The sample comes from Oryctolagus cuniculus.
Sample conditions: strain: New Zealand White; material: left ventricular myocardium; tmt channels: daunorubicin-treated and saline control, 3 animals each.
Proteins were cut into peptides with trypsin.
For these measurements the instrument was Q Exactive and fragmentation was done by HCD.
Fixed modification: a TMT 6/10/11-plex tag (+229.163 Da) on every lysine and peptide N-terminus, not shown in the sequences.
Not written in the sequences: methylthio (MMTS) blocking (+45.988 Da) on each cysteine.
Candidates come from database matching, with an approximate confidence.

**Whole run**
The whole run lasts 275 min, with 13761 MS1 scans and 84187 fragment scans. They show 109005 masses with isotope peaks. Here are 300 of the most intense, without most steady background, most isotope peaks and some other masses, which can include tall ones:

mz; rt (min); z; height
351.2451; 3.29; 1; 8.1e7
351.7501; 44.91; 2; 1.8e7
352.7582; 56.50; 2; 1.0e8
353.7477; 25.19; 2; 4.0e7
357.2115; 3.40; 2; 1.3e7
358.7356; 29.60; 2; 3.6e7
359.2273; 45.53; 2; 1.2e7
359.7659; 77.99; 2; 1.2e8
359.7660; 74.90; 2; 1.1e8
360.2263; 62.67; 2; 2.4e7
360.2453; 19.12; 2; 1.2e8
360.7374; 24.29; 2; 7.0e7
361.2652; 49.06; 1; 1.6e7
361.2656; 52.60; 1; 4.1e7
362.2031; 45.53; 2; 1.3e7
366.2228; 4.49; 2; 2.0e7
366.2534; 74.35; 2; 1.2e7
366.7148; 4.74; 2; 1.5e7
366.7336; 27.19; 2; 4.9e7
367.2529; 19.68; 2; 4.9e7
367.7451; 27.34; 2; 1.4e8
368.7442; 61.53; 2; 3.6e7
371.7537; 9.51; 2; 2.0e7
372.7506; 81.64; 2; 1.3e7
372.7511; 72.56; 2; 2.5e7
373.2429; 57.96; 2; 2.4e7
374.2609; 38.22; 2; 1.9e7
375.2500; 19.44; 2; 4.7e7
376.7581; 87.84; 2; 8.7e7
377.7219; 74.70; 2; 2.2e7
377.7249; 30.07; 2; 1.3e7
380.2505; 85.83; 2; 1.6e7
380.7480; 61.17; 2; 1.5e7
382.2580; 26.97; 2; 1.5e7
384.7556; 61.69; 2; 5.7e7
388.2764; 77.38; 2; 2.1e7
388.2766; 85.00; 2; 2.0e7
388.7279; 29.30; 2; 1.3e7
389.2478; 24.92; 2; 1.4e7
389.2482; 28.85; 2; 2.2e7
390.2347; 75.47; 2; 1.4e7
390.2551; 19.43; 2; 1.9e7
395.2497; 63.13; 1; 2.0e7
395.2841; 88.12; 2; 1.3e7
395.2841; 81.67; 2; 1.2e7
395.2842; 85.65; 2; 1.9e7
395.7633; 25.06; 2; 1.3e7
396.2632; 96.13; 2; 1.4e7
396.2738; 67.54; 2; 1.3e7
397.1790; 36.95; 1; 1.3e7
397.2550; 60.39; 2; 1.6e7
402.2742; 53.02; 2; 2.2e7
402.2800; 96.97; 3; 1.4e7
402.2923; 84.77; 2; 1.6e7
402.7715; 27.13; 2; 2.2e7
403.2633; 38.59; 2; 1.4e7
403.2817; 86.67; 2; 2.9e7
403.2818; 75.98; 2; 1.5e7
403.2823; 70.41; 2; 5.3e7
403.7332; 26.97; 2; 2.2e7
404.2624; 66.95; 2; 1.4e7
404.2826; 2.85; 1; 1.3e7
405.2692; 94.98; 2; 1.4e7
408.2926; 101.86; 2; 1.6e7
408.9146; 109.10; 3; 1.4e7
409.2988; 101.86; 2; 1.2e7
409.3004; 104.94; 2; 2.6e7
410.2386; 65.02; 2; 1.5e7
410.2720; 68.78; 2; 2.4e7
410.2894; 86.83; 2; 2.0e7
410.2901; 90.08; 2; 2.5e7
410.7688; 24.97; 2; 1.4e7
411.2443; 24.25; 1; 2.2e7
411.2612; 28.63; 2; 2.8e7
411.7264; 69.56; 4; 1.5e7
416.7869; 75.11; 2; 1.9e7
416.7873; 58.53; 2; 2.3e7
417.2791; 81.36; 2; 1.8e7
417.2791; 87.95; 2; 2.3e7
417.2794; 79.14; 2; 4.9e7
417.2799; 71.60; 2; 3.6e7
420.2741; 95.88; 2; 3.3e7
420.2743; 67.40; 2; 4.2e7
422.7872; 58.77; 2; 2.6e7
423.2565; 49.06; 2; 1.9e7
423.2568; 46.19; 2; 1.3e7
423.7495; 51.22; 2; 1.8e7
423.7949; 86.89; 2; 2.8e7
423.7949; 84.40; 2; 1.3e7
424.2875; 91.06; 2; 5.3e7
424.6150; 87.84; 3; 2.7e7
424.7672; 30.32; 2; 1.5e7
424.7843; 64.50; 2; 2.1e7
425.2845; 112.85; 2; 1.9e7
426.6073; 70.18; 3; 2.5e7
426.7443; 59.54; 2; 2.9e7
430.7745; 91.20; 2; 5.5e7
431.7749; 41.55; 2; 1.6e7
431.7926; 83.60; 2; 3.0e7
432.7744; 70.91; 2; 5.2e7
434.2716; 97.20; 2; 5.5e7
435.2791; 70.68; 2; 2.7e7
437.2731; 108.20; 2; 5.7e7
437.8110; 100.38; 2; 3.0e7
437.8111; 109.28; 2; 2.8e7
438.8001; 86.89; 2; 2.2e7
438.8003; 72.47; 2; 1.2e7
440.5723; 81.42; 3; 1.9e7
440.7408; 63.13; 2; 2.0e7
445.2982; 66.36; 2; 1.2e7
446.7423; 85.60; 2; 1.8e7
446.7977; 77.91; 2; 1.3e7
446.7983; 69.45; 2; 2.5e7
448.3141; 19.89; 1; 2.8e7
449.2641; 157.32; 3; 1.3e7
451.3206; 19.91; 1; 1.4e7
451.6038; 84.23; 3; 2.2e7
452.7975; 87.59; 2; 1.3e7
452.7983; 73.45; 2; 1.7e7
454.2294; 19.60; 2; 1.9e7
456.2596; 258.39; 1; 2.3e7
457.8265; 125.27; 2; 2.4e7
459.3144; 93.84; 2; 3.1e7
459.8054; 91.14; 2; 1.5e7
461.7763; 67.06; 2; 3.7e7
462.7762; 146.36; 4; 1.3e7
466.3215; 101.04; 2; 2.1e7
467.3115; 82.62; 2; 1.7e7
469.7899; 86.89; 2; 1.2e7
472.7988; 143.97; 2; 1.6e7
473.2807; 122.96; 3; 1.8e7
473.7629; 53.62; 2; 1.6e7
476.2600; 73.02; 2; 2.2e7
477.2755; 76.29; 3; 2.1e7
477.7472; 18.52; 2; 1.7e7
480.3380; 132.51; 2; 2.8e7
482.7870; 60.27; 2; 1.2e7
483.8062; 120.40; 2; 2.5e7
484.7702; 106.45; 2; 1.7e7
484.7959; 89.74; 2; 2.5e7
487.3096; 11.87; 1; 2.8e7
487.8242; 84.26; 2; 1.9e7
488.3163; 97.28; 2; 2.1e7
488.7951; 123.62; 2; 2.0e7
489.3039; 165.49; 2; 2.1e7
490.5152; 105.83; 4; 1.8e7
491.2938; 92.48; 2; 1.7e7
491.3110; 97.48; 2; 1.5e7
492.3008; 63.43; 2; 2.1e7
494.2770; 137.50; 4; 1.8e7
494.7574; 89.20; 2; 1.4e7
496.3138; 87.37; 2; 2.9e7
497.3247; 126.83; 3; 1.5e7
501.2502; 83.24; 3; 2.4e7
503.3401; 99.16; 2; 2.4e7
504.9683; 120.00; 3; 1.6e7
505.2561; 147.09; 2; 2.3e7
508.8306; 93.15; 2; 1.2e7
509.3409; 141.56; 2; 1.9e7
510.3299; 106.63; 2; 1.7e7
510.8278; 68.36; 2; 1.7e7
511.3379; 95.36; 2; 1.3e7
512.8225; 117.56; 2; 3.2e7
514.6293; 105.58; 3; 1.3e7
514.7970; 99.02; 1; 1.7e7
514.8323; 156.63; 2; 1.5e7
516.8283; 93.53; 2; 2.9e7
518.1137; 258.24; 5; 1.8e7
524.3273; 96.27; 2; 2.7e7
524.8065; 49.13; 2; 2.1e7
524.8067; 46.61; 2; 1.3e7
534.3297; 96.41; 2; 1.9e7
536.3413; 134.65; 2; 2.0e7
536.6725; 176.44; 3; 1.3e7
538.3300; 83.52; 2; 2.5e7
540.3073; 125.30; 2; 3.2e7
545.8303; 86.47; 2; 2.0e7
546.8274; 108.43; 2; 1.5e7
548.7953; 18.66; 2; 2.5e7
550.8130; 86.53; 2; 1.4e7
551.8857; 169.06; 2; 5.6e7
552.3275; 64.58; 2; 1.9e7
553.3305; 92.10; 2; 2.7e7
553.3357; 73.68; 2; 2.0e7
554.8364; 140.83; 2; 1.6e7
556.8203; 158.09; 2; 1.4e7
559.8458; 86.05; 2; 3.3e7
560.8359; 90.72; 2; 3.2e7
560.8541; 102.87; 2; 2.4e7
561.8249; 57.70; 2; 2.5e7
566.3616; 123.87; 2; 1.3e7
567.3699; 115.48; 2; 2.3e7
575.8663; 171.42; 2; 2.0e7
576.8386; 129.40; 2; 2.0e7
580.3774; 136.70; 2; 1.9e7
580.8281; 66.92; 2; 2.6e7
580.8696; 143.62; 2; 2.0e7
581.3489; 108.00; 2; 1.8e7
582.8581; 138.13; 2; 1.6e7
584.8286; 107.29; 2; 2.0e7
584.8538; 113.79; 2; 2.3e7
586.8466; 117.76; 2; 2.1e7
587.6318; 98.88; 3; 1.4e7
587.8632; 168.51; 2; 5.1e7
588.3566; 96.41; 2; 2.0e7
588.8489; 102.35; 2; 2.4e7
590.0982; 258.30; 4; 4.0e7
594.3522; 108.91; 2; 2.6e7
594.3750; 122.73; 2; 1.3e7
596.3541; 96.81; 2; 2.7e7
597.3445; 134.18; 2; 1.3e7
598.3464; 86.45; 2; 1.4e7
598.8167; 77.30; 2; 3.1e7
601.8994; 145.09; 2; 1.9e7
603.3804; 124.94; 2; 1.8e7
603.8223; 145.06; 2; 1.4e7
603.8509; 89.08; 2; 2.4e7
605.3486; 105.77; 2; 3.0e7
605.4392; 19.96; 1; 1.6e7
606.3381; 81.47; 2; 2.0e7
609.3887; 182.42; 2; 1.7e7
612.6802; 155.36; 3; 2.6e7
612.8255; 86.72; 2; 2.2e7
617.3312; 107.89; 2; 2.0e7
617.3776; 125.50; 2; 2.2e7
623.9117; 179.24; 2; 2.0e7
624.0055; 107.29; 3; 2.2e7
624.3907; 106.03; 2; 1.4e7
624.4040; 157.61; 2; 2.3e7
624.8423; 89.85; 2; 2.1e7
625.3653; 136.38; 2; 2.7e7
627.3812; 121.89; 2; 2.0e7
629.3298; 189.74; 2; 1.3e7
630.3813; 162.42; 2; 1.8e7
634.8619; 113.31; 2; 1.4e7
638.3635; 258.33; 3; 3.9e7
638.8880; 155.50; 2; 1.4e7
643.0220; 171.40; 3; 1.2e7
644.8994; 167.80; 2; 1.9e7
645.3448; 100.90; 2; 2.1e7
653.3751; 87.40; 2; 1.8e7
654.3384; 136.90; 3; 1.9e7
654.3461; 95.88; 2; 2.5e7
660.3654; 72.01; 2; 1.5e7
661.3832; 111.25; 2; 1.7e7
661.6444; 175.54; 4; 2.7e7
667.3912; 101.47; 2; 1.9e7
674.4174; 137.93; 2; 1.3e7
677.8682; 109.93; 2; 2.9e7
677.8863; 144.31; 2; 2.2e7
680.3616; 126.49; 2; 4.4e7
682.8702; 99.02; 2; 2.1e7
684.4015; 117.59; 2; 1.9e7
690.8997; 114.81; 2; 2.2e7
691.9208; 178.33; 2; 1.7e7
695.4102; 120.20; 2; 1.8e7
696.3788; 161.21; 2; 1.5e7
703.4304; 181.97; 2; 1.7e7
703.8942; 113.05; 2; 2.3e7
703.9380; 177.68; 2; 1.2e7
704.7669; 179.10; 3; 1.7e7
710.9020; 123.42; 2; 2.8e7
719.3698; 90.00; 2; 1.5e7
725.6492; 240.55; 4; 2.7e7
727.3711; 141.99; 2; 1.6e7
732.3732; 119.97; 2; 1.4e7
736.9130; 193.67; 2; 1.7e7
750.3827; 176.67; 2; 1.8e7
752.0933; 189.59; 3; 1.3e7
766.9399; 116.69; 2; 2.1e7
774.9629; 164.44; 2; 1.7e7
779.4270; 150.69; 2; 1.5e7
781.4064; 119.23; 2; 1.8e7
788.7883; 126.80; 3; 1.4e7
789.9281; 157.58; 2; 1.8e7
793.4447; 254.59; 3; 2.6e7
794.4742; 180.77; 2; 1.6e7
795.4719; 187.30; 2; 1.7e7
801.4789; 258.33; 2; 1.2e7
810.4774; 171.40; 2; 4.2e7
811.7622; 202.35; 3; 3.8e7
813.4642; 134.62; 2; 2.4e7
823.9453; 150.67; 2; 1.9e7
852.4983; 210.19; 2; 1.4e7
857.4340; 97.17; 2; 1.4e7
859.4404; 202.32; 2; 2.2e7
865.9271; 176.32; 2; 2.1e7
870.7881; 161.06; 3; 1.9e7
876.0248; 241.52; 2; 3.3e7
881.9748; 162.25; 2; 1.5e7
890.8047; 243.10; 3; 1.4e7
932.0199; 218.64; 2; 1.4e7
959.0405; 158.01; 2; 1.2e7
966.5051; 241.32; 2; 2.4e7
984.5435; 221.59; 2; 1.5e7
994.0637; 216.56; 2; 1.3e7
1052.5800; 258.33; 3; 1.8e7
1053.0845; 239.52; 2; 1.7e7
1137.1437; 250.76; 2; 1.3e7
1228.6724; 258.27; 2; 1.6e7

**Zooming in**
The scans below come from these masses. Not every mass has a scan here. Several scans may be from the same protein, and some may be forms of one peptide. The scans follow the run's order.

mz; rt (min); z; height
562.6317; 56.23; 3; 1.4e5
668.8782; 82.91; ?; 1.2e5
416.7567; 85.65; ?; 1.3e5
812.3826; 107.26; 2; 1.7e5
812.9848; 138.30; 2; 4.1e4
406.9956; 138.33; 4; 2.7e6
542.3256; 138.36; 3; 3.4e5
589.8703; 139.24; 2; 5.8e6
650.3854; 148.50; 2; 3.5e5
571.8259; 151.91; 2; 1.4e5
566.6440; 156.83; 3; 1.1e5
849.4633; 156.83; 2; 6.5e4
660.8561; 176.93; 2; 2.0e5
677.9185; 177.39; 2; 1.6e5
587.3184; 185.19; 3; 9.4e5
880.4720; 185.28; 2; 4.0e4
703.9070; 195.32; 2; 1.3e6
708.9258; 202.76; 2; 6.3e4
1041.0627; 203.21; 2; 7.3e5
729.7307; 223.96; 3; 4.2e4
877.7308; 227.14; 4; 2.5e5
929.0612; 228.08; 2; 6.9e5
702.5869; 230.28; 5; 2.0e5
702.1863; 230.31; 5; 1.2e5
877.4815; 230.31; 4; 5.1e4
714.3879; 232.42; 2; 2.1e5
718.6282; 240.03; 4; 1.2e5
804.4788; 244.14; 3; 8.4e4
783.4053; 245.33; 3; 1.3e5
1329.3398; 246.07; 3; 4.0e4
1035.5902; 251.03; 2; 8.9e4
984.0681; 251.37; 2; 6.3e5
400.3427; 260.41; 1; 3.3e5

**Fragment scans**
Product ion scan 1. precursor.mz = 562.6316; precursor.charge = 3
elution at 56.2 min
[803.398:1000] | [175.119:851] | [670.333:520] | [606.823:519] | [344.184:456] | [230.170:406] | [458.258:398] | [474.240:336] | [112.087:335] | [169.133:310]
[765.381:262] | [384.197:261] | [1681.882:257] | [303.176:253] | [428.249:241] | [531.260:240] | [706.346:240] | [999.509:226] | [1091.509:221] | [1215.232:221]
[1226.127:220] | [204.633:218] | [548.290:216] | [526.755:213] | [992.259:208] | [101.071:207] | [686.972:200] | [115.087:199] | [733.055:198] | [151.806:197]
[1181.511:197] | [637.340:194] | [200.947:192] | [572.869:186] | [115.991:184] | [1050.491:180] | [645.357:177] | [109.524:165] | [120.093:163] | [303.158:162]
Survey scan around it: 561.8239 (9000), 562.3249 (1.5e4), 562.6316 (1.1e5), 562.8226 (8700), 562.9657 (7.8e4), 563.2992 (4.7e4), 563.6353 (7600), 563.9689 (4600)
Annotation: 803.398 -> y7 | 175.119 -> y1 | 670.333 -> b4-NH3 | 606.823 -> y11²⁺ | 344.184 -> b4²⁺ | 230.170 -> cleaved tag | 474.240 -> b2 | 112.087 -> R-NH3 immonium | 384.197 -> b5-NH3²⁺ | 303.176 -> y2 | 531.260 -> b3 | 706.346 -> y6 | 999.509 -> y9 | 101.071 -> Q immonium
Matches:
* EDGRPVPSSTQQR (0.99)

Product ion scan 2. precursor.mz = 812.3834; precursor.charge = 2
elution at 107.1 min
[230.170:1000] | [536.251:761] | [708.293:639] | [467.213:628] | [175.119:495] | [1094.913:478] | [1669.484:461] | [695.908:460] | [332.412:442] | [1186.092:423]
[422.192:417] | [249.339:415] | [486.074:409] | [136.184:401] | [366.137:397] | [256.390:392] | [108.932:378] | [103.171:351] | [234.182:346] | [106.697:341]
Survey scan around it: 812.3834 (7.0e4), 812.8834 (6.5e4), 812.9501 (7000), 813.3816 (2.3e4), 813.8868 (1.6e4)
Annotation: none made
Matches: not identified

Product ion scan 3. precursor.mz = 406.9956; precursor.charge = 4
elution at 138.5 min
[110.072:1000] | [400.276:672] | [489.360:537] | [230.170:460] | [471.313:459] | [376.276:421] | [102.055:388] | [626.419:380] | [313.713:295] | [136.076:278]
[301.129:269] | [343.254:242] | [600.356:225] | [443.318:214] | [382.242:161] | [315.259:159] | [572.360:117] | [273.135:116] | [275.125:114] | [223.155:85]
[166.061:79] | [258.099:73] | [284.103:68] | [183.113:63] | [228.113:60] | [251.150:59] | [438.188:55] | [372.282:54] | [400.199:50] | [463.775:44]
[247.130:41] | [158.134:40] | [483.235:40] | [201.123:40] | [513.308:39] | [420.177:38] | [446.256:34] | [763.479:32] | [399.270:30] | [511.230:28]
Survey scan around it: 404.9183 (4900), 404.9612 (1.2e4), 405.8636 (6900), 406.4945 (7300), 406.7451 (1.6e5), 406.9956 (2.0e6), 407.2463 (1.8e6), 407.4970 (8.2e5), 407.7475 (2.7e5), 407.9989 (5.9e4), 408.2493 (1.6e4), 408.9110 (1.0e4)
Annotation: 110.072 -> H immonium | 400.276 -> b2 | 489.360 -> y2 | 230.170 -> cleaved tag | 471.313 -> b3 | 376.276 -> y1 | 102.055 -> E immonium | 626.419 -> y3 | 313.713 -> y3²⁺ | 136.076 -> Y immonium | 301.129 -> internal YH | 343.254 -> b1 | 600.356 -> b4 | 443.318 -> a3 | 382.242 -> y4²⁺ | 315.259 -> a1 | 572.360 -> a4 | 273.135 -> internal YH-CO | 275.125 -> internal HH | 223.155 -> internal HL-CO | 251.150 -> internal HL | 438.188 -> internal YHH | 372.282 -> a2 | 400.199 -> internal VYH | 463.775 -> y5²⁺ | 247.130 -> internal HH-CO | 513.308 -> y6²⁺ | 763.479 -> y4
Matches:
* IGAEVYHHLK (0.99)

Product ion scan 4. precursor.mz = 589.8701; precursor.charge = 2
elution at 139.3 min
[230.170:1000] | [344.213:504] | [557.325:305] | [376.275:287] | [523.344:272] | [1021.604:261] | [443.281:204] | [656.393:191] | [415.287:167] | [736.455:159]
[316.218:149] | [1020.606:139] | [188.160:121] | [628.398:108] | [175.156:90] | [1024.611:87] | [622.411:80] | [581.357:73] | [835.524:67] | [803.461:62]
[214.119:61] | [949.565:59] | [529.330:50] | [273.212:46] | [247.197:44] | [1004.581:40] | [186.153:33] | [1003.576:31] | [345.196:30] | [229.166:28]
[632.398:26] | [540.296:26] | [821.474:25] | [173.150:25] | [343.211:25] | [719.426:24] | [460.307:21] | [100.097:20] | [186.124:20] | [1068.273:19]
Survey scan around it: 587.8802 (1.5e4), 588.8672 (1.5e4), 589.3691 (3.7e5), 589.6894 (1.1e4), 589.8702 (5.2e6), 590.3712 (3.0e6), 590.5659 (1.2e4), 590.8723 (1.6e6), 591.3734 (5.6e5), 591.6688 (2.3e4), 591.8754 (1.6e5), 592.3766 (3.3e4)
Annotation: none made
Matches: no reliable match

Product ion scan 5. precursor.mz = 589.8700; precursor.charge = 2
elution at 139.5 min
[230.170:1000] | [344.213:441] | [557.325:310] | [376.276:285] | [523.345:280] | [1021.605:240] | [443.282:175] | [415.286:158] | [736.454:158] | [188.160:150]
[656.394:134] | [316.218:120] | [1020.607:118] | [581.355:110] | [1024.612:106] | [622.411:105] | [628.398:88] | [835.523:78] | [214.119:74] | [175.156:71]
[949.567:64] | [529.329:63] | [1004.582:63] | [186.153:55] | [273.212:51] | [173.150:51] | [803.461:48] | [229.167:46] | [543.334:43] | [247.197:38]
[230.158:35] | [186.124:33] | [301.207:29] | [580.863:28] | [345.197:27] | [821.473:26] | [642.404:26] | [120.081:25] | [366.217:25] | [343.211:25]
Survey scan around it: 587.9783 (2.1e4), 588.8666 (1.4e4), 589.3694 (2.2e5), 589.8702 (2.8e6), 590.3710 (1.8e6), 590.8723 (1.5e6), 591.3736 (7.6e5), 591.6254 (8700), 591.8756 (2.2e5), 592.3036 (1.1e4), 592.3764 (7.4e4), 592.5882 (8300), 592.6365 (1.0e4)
Annotation: none made
Matches: unknown

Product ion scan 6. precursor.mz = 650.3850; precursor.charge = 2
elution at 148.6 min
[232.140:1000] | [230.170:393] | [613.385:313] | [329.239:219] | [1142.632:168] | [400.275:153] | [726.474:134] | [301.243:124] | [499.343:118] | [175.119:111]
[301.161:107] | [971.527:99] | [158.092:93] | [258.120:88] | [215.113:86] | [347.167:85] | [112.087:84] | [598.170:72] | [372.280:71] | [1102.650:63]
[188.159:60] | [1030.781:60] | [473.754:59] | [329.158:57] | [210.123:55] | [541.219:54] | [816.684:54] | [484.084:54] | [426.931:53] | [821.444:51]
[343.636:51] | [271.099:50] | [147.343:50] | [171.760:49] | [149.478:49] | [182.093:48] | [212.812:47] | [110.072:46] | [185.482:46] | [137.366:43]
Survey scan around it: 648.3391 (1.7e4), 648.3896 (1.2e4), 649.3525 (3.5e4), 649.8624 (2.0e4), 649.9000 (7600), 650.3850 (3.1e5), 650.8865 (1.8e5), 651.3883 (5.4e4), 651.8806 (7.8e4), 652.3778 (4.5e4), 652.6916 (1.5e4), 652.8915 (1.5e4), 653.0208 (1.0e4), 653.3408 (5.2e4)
Annotation: 232.140 -> y2 | 230.170 -> cleaved tag | 400.275 -> b2 | 726.474 -> b5 | 499.343 -> b3 | 175.119 -> y1 | 301.161 -> y3-H2O | 158.092 -> y1-NH3 | 215.113 -> y2-NH3 | 112.087 -> R-NH3 immonium | 372.280 -> a2
Matches:
* AVVQVPTGSGR (0.45)
* VAVQVPTGSGR (0.25)
These differ by one swap of neighbours.

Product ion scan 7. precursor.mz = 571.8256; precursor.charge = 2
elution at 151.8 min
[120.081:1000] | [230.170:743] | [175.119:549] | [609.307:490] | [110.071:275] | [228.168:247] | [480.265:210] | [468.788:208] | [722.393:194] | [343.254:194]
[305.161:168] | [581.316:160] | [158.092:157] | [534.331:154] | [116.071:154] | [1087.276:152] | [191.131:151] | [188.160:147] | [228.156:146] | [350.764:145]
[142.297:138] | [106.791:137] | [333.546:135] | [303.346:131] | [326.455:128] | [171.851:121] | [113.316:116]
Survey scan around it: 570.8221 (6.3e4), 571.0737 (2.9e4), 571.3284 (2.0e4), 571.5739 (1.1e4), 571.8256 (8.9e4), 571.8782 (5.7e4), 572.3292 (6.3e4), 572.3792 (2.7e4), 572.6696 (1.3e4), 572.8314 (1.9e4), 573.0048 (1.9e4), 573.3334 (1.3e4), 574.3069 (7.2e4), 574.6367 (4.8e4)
Annotation: 120.081 -> F immonium | 230.170 -> cleaved tag | 175.119 -> y1 | 609.307 -> b3 | 480.265 -> b2 | 722.393 -> b4 | 305.161 -> y2-NH3 | 581.316 -> a3 | 158.092 -> y1-NH3
Matches:
* SYEIVFR (0.55)

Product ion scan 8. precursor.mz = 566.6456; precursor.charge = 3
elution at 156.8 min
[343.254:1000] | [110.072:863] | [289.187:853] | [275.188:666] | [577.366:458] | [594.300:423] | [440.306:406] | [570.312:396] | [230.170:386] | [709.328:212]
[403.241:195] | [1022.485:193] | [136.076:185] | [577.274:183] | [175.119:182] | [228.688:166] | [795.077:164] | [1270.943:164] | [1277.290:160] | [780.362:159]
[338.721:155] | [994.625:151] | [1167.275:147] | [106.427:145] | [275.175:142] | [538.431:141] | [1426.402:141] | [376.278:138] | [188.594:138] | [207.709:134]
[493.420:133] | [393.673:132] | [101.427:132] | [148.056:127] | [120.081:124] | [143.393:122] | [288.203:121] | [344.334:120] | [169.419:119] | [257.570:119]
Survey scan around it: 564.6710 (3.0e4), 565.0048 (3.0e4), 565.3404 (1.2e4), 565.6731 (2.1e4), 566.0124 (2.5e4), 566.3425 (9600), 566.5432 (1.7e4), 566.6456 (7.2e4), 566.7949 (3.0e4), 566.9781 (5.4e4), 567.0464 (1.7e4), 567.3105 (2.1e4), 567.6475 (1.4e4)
Annotation: 343.254 -> b1 | 110.072 -> H immonium | 289.187 -> b3²⁺ | 577.366 -> b3 | 594.300 -> y5 | 440.306 -> b2 | 230.170 -> cleaved tag | 709.328 -> y6 | 403.241 -> b5²⁺ | 1022.485 -> y9 | 136.076 -> Y immonium | 577.274 -> y5-NH3 | 175.119 -> y1 | 780.362 -> y7 | 338.721 -> b4²⁺
Matches:
* IPHVELADAGQYR (0.99)

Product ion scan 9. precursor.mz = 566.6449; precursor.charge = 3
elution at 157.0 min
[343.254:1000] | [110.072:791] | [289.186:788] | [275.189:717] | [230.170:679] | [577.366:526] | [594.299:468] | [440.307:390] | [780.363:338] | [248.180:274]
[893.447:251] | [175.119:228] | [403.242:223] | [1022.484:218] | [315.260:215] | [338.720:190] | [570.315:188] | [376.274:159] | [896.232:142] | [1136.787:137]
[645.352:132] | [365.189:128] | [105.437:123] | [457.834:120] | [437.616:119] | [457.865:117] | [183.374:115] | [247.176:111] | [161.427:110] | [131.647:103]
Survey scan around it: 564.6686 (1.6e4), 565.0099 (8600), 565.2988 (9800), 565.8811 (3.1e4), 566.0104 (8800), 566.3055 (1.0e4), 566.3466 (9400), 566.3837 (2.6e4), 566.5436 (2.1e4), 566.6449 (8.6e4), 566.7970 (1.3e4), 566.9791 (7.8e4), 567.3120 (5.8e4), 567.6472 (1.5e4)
Same precursor as scan 8 and at about the same time. The peaks in common include scan 8's b3, b3²⁺, b4²⁺, b5²⁺, y1, y5, y7 and y9.
Annotation: 343.254 -> b1 | 110.072 -> H immonium | 289.186 -> b3²⁺ | 230.170 -> cleaved tag | 577.366 -> b3 | 594.299 -> y5 | 440.307 -> b2 | 780.363 -> y7 | 893.447 -> y8 | 175.119 -> y1 | 403.242 -> b5²⁺ | 1022.484 -> y9 | 315.260 -> a1 | 338.720 -> b4²⁺
Matches:
* IPHVELADAGQYR (0.99)

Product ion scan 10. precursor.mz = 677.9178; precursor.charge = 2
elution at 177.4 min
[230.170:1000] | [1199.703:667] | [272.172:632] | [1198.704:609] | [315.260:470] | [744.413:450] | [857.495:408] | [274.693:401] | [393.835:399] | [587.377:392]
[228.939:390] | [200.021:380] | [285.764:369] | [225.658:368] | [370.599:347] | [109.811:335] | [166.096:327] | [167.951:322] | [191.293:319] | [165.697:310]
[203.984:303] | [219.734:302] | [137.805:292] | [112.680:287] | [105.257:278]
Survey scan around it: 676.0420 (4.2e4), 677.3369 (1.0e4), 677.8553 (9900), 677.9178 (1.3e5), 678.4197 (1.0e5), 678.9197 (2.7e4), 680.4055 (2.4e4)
Annotation: 230.170 -> cleaved tag | 272.172 -> y2 | 315.260 -> a1 | 744.413 -> b5 | 857.495 -> b6
Matches:
* LEGNTLLIPR (0.70)

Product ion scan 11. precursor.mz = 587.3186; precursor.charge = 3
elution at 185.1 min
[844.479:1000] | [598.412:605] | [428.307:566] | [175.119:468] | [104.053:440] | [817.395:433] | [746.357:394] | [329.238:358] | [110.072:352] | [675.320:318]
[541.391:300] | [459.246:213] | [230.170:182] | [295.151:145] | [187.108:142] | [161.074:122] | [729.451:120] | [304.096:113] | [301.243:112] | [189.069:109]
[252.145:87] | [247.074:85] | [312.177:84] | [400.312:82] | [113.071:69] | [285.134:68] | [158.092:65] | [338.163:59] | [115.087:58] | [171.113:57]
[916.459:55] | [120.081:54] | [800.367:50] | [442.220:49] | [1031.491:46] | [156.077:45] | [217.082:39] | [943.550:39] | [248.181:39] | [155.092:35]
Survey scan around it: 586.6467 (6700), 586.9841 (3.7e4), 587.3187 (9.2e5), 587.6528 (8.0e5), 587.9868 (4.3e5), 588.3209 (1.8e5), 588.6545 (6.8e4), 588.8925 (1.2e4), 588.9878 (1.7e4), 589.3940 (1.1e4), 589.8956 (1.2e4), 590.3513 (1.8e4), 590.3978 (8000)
Annotation: 844.479 -> b6 | 598.412 -> b4 | 428.307 -> b2 | 175.119 -> y1 | 104.053 -> M immonium | 817.395 -> y7 | 746.357 -> y6 | 329.238 -> b1 | 110.072 -> H immonium | 675.320 -> y5 | 541.391 -> b3 | 459.246 -> y3 | 230.170 -> cleaved tag | 295.151 -> y2-NH3 | 161.074 -> internal GM-CO | 729.451 -> b5 | 304.096 -> internal GMD | 301.243 -> a1 | 189.069 -> internal GM | 247.074 -> internal MD | 312.177 -> y2 | 400.312 -> a2 | 285.134 -> internal FH | 158.092 -> y1-NH3 | 338.163 -> y5²⁺ | 171.113 -> internal IG | 916.459 -> y8 | 120.081 -> F immonium | 800.367 -> y7-NH3 | 442.220 -> y3-NH3 | 1031.491 -> y9 | 217.082 -> internal SE | 943.550 -> b7
Matches:
* VVIGMDVAASEFHR (0.99)

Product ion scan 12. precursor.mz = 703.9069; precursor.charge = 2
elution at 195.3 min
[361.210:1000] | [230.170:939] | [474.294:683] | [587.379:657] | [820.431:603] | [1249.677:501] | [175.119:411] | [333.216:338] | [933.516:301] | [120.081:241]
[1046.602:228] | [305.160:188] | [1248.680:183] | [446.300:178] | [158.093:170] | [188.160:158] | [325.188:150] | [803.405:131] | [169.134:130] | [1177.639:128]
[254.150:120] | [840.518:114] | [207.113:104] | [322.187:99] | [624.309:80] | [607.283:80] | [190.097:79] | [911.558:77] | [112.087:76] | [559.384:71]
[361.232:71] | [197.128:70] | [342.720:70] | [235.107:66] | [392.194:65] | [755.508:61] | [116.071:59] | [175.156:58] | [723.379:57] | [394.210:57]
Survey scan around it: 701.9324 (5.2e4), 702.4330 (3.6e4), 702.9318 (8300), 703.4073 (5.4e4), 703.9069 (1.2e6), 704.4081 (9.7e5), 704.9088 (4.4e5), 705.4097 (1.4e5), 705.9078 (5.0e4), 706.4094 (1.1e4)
Annotation: 361.210 -> b1 | 230.170 -> cleaved tag | 474.294 -> b2 | 587.379 -> b3 | 820.431 -> y8 | 175.119 -> y1 | 333.216 -> a1 | 933.516 -> y9 | 120.081 -> F immonium | 1046.602 -> y10 | 305.160 -> y2-NH3 | 446.300 -> a2 | 158.093 -> y1-NH3 | 325.188 -> internal PVGA | 803.405 -> y8-NH3 | 169.134 -> internal PV-CO | 254.150 -> internal PVG | 840.518 -> b6 | 207.113 -> internal SF-CO | 322.187 -> y2 | 624.309 -> y6 | 607.283 -> y6-NH3 | 911.558 -> b7 | 112.087 -> R-NH3 immonium | 559.384 -> a3 | 197.128 -> internal PV | 235.107 -> internal SF | 392.194 -> y3-NH3 | 723.379 -> y7
Matches:
* MILPVGASSFR (0.99)

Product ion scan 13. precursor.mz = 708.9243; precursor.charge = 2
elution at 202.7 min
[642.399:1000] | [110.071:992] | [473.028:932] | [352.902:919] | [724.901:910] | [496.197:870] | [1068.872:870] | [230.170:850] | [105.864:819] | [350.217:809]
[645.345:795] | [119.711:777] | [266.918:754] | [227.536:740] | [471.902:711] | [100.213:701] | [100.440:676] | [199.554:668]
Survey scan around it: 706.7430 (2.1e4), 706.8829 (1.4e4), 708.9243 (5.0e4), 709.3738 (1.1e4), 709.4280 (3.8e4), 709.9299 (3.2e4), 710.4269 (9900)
Annotation: none made
Matches: unassigned

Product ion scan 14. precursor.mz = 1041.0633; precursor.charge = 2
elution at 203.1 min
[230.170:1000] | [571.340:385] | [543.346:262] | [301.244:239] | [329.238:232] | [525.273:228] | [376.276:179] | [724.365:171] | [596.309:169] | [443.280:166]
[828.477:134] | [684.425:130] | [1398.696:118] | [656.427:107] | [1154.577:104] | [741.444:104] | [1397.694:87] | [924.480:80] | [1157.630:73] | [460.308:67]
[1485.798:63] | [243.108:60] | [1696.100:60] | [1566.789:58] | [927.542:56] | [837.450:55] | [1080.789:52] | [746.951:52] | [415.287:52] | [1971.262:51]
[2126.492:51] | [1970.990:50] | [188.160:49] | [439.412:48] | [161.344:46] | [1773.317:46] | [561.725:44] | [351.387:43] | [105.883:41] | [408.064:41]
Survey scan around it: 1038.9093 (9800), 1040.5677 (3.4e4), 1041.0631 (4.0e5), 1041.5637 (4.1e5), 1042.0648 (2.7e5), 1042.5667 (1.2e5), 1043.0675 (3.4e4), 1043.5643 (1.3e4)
Annotation: 230.170 -> cleaved tag | 571.340 -> b3 | 543.346 -> a3 | 301.244 -> a1 | 329.238 -> b1 | 525.273 -> y2 | 376.276 -> y1 | 724.365 -> y4 | 596.309 -> y3 | 443.280 -> b2 | 828.477 -> b6 | 684.425 -> b4 | 1398.696 -> y11 isotope | 656.427 -> a4 | 1154.577 -> y8 | 741.444 -> b5 | 1397.694 -> y11 | 924.480 -> y6 | 1157.630 -> b9 | 1485.798 -> b12 | 243.108 -> internal NQ | 927.542 -> b7 | 837.450 -> y5 | 415.287 -> a2
Matches:
* VNQIGSVTESIQACK (0.50)
* VNQIGSVTESLQACK (0.50)
Leucine and isoleucine cannot be told apart here.

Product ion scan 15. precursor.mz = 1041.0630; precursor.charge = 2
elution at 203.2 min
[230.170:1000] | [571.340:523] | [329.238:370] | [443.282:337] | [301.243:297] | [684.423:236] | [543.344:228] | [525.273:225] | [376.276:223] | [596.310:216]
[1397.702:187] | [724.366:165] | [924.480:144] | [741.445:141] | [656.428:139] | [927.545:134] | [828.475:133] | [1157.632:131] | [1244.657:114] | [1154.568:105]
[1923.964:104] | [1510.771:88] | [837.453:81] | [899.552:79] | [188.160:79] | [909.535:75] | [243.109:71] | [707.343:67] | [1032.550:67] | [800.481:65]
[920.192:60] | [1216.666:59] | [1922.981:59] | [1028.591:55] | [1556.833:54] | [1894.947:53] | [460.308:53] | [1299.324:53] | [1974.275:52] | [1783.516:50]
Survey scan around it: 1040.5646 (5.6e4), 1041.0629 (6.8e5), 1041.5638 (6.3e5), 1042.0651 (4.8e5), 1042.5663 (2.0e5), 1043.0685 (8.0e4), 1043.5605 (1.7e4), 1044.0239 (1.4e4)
Annotation: 230.170 -> cleaved tag | 571.340 -> b3 | 329.238 -> b1 | 443.282 -> b2 | 301.243 -> a1 | 684.423 -> b4 | 543.344 -> a3 | 525.273 -> y2 | 376.276 -> y1 | 596.310 -> y3 | 1397.702 -> y11 | 724.366 -> y4 | 924.480 -> y6 | 741.445 -> b5 | 656.428 -> a4 | 927.545 -> b7 | 828.475 -> b6 | 1157.632 -> b9 | 1244.657 -> b10 | 1154.568 -> y8 | 1510.771 -> y12 | 837.453 -> y5 | 899.552 -> a7 | 909.535 -> b7-H2O | 243.109 -> internal NQ | 707.343 -> y4-NH3 | 1032.550 -> precursor-NH3²⁺ | 800.481 -> a6 | 1216.666 -> a10 | 1028.591 -> b8 | 1556.833 -> b13
Matches:
* VNQIGSVTESIQACK (0.50)
* VNQIGSVTESLQACK (0.50)
Leucine and isoleucine cannot be told apart here.

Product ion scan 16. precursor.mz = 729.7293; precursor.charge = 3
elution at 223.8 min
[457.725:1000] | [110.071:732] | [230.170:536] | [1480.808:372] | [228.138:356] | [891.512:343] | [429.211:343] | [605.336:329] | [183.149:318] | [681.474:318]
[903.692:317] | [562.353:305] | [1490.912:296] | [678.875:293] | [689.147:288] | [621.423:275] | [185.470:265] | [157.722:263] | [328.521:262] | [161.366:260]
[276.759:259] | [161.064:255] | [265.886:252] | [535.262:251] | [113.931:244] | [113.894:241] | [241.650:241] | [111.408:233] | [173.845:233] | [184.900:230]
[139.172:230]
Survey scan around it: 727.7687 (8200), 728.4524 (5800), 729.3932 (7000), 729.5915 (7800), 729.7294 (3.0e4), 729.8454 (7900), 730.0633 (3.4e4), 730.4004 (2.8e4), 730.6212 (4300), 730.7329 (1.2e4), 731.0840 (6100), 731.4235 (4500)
Annotation: 457.725 -> b6²⁺ | 110.071 -> H immonium | 230.170 -> cleaved tag | 891.512 -> y5 | 429.211 -> b5²⁺ | 605.336 -> b3 | 562.353 -> y2
Matches:
* CLIHDGATPISLEWK (0.90)

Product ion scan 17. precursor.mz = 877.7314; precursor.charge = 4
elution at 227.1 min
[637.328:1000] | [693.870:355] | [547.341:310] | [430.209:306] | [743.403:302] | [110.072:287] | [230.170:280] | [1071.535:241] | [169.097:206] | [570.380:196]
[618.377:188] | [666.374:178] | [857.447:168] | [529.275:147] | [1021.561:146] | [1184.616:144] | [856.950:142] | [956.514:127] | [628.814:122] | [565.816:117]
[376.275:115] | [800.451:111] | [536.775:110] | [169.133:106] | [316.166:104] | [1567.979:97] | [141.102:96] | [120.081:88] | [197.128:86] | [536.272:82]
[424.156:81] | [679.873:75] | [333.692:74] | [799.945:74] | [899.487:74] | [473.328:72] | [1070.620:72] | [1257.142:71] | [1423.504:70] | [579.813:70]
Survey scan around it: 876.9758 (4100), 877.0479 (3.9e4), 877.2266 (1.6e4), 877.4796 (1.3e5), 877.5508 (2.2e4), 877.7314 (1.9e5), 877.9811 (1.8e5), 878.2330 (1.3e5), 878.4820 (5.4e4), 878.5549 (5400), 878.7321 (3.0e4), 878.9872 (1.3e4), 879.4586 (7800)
Annotation: 637.328 -> b10²⁺ | 693.870 -> b11²⁺ | 547.341 -> y3 | 430.209 -> internal PAFN | 743.403 -> b12²⁺ | 110.072 -> H immonium | 230.170 -> cleaved tag | 1071.535 -> y9 | 169.097 -> internal PA | 618.377 -> y4 | 666.374 -> b4 | 857.447 -> y15²⁺ isotope | 529.275 -> internal PAFNV | 1021.561 -> b8 | 1184.616 -> y10 | 856.950 -> y15²⁺ | 956.514 -> y8 | 628.814 -> b10-NH3²⁺ | 376.275 -> y1 | 800.451 -> b13²⁺ isotope | 536.775 -> y9²⁺ isotope | 169.133 -> internal PV-CO | 316.166 -> internal PAF | 141.102 -> internal PA-CO | 120.081 -> F immonium | 197.128 -> internal PV | 536.272 -> y9²⁺ | 424.156 -> internal GNHD | 333.692 -> b4²⁺ | 799.945 -> b13²⁺ | 899.487 -> y7 | 579.813 -> b9²⁺
Matches:
* HIADLAGNHDLVLPVPAFNVIN[Deamidated]GGSHAGNK via the M+1 peak (0.90)

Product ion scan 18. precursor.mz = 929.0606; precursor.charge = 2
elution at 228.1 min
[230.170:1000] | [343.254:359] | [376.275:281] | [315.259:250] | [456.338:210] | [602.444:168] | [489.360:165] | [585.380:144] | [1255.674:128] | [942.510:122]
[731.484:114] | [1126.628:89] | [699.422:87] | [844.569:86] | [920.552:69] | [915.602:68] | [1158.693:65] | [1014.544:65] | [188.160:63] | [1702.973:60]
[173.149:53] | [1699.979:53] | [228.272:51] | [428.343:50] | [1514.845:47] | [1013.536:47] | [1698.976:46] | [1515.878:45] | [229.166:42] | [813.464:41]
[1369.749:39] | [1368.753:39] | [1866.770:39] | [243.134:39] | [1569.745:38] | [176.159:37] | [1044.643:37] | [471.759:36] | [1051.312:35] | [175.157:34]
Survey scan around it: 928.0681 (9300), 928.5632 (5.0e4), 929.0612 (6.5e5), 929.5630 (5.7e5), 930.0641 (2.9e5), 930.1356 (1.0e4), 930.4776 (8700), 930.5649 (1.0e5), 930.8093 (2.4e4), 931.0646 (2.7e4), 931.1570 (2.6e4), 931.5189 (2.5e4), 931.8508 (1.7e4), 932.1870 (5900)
Annotation: 230.170 -> cleaved tag | 343.254 -> b1 | 376.275 -> y1 | 315.259 -> a1 | 456.338 -> b2 | 602.444 -> y3 | 489.360 -> y2 | 585.380 -> b3 | 1255.674 -> b9 | 942.510 -> b6 | 731.484 -> y4 | 1126.628 -> b8 | 699.422 -> b4 | 844.569 -> y5 | 920.552 -> precursor-NH3²⁺ | 915.602 -> y6 | 1158.693 -> y8 | 428.343 -> a2 | 1514.845 -> y11 | 1013.536 -> b7 | 813.464 -> b5 | 1369.749 -> b10 isotope | 1368.753 -> b10 | 243.134 -> internal LE | 1044.643 -> y7
Matches:
* ILENNEALELLK (0.99)

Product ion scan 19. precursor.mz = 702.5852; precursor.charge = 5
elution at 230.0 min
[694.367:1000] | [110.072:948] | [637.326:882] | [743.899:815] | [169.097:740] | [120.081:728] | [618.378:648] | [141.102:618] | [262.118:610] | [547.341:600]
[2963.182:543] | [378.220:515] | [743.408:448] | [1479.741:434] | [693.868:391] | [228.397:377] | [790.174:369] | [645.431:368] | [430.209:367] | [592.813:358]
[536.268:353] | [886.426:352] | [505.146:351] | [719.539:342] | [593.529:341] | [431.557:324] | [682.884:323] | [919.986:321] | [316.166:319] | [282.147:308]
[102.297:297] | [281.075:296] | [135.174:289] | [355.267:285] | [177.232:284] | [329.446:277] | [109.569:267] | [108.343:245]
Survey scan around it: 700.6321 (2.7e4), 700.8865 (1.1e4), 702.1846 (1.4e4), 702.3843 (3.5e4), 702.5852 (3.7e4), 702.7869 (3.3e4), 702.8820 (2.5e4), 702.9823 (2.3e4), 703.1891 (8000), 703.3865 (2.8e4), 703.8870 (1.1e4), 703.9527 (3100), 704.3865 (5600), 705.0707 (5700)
Annotation: 694.367 -> b11²⁺ isotope | 110.072 -> H immonium | 637.326 -> b10²⁺ | 120.081 -> F immonium | 618.378 -> y4 | 547.341 -> y3 | 378.220 -> y5²⁺ | 743.408 -> b12²⁺ | 693.868 -> b11²⁺ | 430.209 -> internal PAFN | 592.813 -> y10²⁺ | 536.268 -> y9²⁺ | 316.166 -> internal PAF
Matches:
* HIADLAGNHDLVLPVPAFNVIN[Deamidated]GGSHAGNK via the M+2 peak (0.80)
* HIADLAGNHDLVLPVPAFN[Deamidated]VINGGSHAGNK via the M+2 peak (0.05)

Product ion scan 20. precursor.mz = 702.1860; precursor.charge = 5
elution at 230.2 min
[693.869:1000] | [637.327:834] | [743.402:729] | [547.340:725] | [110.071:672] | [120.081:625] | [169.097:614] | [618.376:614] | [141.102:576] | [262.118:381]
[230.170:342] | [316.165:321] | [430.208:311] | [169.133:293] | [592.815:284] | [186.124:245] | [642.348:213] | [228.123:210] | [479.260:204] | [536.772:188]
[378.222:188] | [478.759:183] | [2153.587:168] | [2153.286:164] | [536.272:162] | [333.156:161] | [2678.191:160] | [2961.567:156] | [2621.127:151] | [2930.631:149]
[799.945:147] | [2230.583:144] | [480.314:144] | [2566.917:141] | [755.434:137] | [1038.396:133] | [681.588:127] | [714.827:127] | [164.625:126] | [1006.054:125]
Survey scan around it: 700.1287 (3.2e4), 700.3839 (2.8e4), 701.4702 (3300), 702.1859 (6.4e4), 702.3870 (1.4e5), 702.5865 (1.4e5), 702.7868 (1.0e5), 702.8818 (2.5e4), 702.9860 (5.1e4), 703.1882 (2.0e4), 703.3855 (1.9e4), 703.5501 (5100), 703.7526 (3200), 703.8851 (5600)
Annotation: 693.869 -> b11²⁺ | 637.327 -> b10²⁺ | 743.402 -> b12²⁺ | 547.340 -> y3 | 110.071 -> H immonium | 120.081 -> F immonium | 169.097 -> internal PA | 618.376 -> y4 | 141.102 -> internal PA-CO | 262.118 -> internal FN | 230.170 -> cleaved tag | 316.165 -> internal PAF | 430.208 -> internal PAFN | 592.815 -> y10²⁺ | 642.348 -> y11²⁺ | 479.260 -> y8²⁺ isotope | 536.772 -> y9²⁺ isotope | 378.222 -> y5²⁺ | 478.759 -> y8²⁺ | 536.272 -> y9²⁺ | 333.156 -> internal AFN | 799.945 -> b13²⁺ | 480.314 -> b2 | 755.434 -> y5
Matches:
* HIADLAGNHDLVLPVPAFNVIN[Deamidated]GGSHAGNK (0.85)

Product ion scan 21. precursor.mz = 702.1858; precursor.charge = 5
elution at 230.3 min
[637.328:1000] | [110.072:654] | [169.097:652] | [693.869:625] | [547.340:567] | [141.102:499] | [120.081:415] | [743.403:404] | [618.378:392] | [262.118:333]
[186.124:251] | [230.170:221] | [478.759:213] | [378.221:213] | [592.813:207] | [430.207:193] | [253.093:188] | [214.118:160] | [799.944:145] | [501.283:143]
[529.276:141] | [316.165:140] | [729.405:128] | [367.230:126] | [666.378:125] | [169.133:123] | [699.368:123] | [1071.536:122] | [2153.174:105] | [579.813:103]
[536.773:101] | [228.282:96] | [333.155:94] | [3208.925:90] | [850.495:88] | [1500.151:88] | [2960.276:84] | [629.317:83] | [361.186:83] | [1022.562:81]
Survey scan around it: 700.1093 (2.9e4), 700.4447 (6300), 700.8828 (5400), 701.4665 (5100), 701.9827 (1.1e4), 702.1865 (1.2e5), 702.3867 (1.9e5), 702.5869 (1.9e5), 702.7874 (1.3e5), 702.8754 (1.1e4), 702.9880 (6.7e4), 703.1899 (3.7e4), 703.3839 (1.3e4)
The same precursor as scan 20 and at about the same time. The peaks in common include that scan's b11²⁺, b12²⁺, b13²⁺, y3, y4, y5²⁺, y8²⁺ and y10²⁺.
Annotation: 637.328 -> b10²⁺ | 110.072 -> H immonium | 169.097 -> internal PA | 693.869 -> b11²⁺ | 547.340 -> y3 | 141.102 -> internal PA-CO | 120.081 -> F immonium | 743.403 -> b12²⁺ | 618.378 -> y4 | 262.118 -> internal FN | 186.124 -> internal NV-CO | 230.170 -> cleaved tag | 478.759 -> y8²⁺ | 378.221 -> y5²⁺ | 592.813 -> y10²⁺ | 430.207 -> internal PAFN | 253.093 -> internal HD | 214.118 -> internal NV | 799.944 -> b13²⁺ | 529.276 -> internal PAFNV | 316.165 -> internal PAF | 367.230 -> b1 | 666.378 -> b4 | 699.368 -> y12²⁺ | 1071.536 -> y9 | 579.813 -> b9²⁺ | 333.155 -> internal AFN | 850.495 -> b6 | 361.186 -> internal FNV
Matches:
* HIADLAGNHDLVLPVPAFNVIN[Deamidated]GGSHAGNK (0.98)

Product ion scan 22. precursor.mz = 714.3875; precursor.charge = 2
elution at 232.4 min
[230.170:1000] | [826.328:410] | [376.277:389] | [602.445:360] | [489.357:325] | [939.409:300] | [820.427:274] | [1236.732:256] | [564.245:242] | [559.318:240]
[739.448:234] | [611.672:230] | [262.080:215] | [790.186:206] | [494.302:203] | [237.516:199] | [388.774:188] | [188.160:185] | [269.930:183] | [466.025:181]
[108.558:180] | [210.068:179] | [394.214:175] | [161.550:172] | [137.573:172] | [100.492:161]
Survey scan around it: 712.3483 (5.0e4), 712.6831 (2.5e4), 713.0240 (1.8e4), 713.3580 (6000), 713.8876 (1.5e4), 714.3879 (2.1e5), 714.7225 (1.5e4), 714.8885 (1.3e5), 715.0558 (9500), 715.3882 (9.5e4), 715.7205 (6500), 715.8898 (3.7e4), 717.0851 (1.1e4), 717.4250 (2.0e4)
Annotation: 230.170 -> cleaved tag | 826.328 -> b5 | 376.277 -> y1 | 602.445 -> y3 | 489.357 -> y2 | 939.409 -> b6 | 564.245 -> b3
Matches:
* ACNCLLLK (0.95)

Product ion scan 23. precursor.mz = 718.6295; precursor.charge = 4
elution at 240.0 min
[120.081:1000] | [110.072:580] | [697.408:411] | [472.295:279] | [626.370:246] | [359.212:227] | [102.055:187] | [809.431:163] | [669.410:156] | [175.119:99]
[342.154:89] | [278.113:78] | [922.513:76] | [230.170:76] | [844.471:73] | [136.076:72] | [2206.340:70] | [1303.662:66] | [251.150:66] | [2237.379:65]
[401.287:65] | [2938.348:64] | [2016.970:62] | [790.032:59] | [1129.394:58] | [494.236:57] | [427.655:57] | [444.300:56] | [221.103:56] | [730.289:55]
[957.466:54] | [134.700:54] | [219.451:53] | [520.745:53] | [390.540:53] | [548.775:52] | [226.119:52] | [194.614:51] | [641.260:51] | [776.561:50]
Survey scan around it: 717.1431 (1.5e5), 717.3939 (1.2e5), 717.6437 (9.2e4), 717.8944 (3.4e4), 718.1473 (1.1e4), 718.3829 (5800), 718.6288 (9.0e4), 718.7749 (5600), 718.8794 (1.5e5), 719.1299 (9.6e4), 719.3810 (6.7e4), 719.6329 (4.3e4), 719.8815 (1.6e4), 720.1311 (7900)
Annotation: 120.081 -> F immonium | 110.072 -> H immonium | 697.408 -> b5 | 472.295 -> b2 | 626.370 -> b4 | 359.212 -> b1 | 102.055 -> E immonium | 809.431 -> y6 | 669.410 -> a5 | 175.119 -> y1 | 342.154 -> internal GFH | 278.113 -> internal YN | 922.513 -> y7 | 230.170 -> cleaved tag | 844.471 -> b6 | 136.076 -> Y immonium | 251.150 -> internal HL | 401.287 -> y3 | 494.236 -> internal HLNE | 444.300 -> a2 | 226.119 -> internal PGA
Matches:
* ELPGAFEAAGFHLNEHLYNMIIR (0.90)

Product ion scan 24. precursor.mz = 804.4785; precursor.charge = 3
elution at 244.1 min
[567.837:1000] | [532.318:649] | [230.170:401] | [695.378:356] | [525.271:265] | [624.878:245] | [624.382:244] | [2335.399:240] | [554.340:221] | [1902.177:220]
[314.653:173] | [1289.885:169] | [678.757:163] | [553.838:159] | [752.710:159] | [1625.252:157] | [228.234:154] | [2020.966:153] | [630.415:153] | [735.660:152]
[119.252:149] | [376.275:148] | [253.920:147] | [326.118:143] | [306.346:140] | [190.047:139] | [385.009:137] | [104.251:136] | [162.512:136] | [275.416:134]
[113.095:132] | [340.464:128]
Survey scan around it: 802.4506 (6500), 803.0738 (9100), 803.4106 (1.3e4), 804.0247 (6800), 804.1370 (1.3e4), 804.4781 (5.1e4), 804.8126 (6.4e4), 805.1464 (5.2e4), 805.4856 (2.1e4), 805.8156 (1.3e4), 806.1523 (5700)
Annotation: 567.837 -> b7²⁺ | 532.318 -> b6²⁺ | 230.170 -> cleaved tag | 695.378 -> y4 | 525.271 -> y2 | 624.878 -> b8²⁺ isotope | 624.382 -> b8²⁺ | 376.275 -> y1
Matches:
* SKFGANAILGVSLAVCK (0.90)

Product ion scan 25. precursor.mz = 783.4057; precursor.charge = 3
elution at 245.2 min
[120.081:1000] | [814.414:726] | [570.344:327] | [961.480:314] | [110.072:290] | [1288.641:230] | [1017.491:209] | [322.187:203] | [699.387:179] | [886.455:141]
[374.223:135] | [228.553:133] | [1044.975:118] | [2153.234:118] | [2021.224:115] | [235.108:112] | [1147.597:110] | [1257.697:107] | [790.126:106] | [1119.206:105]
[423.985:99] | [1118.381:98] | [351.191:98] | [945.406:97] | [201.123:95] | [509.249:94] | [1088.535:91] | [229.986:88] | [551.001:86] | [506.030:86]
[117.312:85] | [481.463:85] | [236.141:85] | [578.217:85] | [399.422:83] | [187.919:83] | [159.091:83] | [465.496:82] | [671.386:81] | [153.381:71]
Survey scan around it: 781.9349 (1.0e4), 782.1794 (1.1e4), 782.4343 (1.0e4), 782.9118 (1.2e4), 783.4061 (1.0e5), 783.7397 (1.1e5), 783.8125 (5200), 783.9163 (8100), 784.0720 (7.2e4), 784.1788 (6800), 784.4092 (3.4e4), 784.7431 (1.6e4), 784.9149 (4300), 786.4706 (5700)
Annotation: 120.081 -> F immonium | 814.414 -> b6 | 570.344 -> b4 | 961.480 -> b7 | 110.072 -> H immonium | 1288.641 -> y12 | 1017.491 -> y9 | 322.187 -> y2 | 699.387 -> b5 | 886.455 -> y8 | 374.223 -> b2 | 1147.597 -> b9 | 351.191 -> y5²⁺ | 201.123 -> internal SL | 509.249 -> y9²⁺ | 1088.535 -> y10
Matches:
* SGPVEDFVSLAMAGGHLEFR (0.99)

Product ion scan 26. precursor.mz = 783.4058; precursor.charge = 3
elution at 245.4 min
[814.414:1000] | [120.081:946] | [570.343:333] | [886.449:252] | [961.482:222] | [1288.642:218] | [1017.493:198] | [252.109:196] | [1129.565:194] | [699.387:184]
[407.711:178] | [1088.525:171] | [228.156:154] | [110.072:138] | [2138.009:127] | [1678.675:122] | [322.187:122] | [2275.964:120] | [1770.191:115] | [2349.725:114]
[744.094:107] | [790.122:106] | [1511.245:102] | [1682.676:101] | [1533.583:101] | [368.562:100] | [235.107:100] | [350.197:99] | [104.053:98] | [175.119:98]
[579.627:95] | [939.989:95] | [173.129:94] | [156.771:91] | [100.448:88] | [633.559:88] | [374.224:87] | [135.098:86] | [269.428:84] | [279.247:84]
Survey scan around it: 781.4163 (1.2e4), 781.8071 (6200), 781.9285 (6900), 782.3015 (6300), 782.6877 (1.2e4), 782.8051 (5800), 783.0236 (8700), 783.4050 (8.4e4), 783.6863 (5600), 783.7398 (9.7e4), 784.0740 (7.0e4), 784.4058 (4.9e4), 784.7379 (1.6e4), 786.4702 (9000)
Same precursor as scan 25 and at about the same time. Recurring here: scan 25's b5, b6, b7, y2, y8, y9, y10 and y12.
Annotation: 814.414 -> b6 | 120.081 -> F immonium | 570.343 -> b4 | 886.449 -> y8 | 961.482 -> b7 | 1288.642 -> y12 | 1017.493 -> y9 | 252.109 -> internal GGH | 1129.565 -> b9-H2O | 699.387 -> b5 | 1088.525 -> y10 | 110.072 -> H immonium | 322.187 -> y2 | 104.053 -> M immonium | 175.119 -> y1 | 374.224 -> b2
Matches:
* SGPVEDFVSLAMAGGHLEFR (0.99)

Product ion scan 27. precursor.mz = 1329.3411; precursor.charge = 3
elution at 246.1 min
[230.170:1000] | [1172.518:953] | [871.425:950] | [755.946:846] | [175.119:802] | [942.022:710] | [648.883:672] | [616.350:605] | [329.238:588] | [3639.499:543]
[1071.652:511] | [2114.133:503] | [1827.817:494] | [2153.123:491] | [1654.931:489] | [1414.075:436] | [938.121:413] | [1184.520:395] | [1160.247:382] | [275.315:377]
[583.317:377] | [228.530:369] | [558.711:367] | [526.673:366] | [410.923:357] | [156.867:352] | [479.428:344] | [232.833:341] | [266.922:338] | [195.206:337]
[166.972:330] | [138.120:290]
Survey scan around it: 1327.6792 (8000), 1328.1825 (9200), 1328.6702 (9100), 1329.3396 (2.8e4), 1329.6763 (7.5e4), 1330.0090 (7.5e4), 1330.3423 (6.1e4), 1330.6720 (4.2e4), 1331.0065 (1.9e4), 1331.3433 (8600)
Annotation: 230.170 -> cleaved tag | 1172.518 -> y9 | 871.425 -> y6 | 755.946 -> b10²⁺ | 175.119 -> y1 | 942.022 -> b12²⁺ | 648.883 -> b8²⁺ | 616.350 -> b4 | 329.238 -> b1 | 1827.817 -> y15
Matches:
* VTGEPKPEITWWFEGEILQDGEDYQYIER (0.90)

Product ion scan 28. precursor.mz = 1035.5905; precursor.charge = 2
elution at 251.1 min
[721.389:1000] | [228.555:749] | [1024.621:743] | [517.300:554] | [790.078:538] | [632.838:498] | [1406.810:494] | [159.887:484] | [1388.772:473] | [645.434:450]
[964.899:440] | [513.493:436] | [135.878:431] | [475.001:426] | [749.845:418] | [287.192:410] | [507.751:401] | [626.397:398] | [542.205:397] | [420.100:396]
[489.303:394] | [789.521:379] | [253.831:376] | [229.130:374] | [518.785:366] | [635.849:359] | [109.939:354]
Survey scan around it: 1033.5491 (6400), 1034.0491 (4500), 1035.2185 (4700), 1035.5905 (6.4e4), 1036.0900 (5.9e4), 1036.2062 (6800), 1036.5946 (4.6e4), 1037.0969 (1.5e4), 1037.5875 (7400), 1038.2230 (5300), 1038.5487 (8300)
Annotation: 721.389 -> b5 | 1024.621 -> y9 | 517.300 -> b3 | 1406.810 -> y13 | 1388.772 -> y13-H2O | 287.192 -> b1 | 626.397 -> y5 | 489.303 -> a3
Matches:
* GMVFGIPDGVLELIPQR (0.90)

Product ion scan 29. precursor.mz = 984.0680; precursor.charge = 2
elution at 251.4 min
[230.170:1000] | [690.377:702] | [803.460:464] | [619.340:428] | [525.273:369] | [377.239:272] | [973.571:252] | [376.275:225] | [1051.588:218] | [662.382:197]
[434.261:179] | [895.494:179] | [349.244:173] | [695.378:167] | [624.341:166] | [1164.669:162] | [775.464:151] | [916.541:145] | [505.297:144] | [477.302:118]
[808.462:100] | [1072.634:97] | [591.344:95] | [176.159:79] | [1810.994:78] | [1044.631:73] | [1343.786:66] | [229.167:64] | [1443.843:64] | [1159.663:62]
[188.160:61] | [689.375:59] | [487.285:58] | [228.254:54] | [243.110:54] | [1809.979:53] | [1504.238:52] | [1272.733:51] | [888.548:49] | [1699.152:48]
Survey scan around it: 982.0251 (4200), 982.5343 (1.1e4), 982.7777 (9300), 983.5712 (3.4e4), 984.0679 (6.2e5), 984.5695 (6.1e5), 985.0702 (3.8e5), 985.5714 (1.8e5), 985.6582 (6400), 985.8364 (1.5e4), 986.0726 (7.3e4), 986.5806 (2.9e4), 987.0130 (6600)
Against scan 24, this peptide measures about 444.29 Da lighter. Recurring here: scan 24's y1, y2 and y4.
Annotation: 230.170 -> cleaved tag | 690.377 -> b5 | 803.460 -> b6 | 619.340 -> b4 | 525.273 -> y2 | 377.239 -> b1 | 973.571 -> b8 | 376.275 -> y1 | 1051.588 -> y8 | 662.382 -> a5 | 434.261 -> b2 | 895.494 -> y6 | 349.244 -> a1 | 695.378 -> y4 | 624.341 -> y3 | 1164.669 -> y9 | 775.464 -> a6 | 916.541 -> b7 | 505.297 -> b3 | 477.302 -> a3 | 808.462 -> y5 | 1072.634 -> b9 | 591.344 -> a4 | 1343.786 -> b12 | 1159.663 -> b10 | 487.285 -> b3-H2O | 243.110 -> internal GAN | 888.548 -> a7
Matches:
* FGANAILGVSLAVCK (0.99)

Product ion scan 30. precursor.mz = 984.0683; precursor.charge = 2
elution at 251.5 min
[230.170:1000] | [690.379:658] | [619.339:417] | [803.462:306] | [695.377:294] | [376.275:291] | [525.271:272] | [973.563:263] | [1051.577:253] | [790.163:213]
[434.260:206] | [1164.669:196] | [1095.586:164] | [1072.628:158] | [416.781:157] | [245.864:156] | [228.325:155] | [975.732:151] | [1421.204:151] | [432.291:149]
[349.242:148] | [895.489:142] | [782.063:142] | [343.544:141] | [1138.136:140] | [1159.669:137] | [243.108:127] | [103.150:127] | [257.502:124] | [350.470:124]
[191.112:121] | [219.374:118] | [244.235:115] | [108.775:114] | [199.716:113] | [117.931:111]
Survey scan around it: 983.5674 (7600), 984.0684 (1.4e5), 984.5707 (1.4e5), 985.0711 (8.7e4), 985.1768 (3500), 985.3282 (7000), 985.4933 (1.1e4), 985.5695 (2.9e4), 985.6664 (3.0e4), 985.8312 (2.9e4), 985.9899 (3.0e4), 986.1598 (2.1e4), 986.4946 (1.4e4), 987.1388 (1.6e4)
The same precursor as scan 29 and at about the same time. Recurring here: scan 29's b9, b10, y1, y2, y4, y6, y8 and y9.
Annotation: 230.170 -> cleaved tag | 690.379 -> b5 | 619.339 -> b4 | 803.462 -> b6 | 695.377 -> y4 | 376.275 -> y1 | 525.271 -> y2 | 973.563 -> b8 | 1051.577 -> y8 | 434.260 -> b2 | 1164.669 -> y9 | 1072.628 -> b9 | 349.242 -> a1 | 895.489 -> y6 | 1159.669 -> b10 | 243.108 -> internal GAN
Matches:
* FGANAILGVSLAVCK (0.99)

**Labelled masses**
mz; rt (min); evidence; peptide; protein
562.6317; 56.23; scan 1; EDGRPVPSSTQQR; HSPG2
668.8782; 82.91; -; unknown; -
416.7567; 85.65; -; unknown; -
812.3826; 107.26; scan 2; unknown; -
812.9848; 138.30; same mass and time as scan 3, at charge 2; IGAEVYHHLK; ENO3
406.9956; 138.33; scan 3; IGAEVYHHLK; ENO3
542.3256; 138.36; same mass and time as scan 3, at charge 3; IGAEVYHHLK; ENO3
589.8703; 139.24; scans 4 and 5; unknown; -
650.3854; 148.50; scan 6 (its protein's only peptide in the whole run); AVVQVPTGSGR (only a guess); Olfactory receptor (G1U2B6), if the peptide is right (rests on one peptide)
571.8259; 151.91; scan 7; SYEIVFR (uncertain); HSPG2, if the peptide is right
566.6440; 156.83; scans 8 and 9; IPHVELADAGQYR; HSPG2
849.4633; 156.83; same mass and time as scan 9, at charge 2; IPHVELADAGQYR; HSPG2
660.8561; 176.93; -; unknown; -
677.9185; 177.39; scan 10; LEGNTLLIPR (uncertain); HSPG2, if the peptide is right
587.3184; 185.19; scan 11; VVIGMDVAASEFHR; ENO3
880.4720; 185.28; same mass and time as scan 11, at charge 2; VVIGMDVAASEFHR; ENO3
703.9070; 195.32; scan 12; MILPVGASSFR; ENO3
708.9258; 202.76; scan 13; unknown; -
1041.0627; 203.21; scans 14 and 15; VNQIGSVTESIQACK (I or L uncertain); ENO3
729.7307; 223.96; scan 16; CLIHDGATPISLEWK; HSPG2
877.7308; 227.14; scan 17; HIADLAGNHDLVLPVPAFNVIN[Deamidated]GGSHAGNK via the M+1 peak; ENO3
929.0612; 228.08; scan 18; ILENNEALELLK; ENO3
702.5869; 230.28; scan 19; HIADLAGNHDLVLPVPAFNVIN[Deamidated]GGSHAGNK via the M+2 peak (uncertain); ENO3
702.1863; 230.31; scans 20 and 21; HIADLAGNHDLVLPVPAFNVIN[Deamidated]GGSHAGNK; ENO3
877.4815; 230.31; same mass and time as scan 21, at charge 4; HIADLAGNHDLVLPVPAFNVIN[Deamidated]GGSHAGNK; ENO3
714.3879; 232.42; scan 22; ACNCLLLK; ENO3
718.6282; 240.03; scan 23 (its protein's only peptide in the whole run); ELPGAFEAAGFHLNEHLYNMIIR; CAPNS1 (rests on one peptide)
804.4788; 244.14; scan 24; SKFGANAILGVSLAVCK; ENO3
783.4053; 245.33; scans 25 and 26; SGPVEDFVSLAMAGGHLEFR; HSPG2
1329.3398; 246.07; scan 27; VTGEPKPEITWWFEGEILQDGEDYQYIER; NEXN
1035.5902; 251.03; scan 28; GMVFGIPDGVLELIPQR; HSPG2
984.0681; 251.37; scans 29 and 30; FGANAILGVSLAVCK; ENO3
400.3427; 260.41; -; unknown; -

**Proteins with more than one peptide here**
- Scans 1, 8, 9, 16, 25, 26 and 28: 5 peptides of Basement membrane-specific heparan sulfate proteoglycan core protein (HSPG2, G1TN89). These scans cover residues 479-495, 1706-1718, 2881-2895, 3360-3372 and 3792-3811 of its 4207 residues. Scans 7 and 10 may belong here too.
- Scans 3, 11, 12, 14, 15, 17, 18, 19, 20, 21, 22, 24, 29 and 30: 9 peptides of Beta-enolase (ENO3, P25704). These scans cover residues 104-120, 133-162, 169-179, 184-193, 217-228, 240-253 and 336-358 of its 434 residues.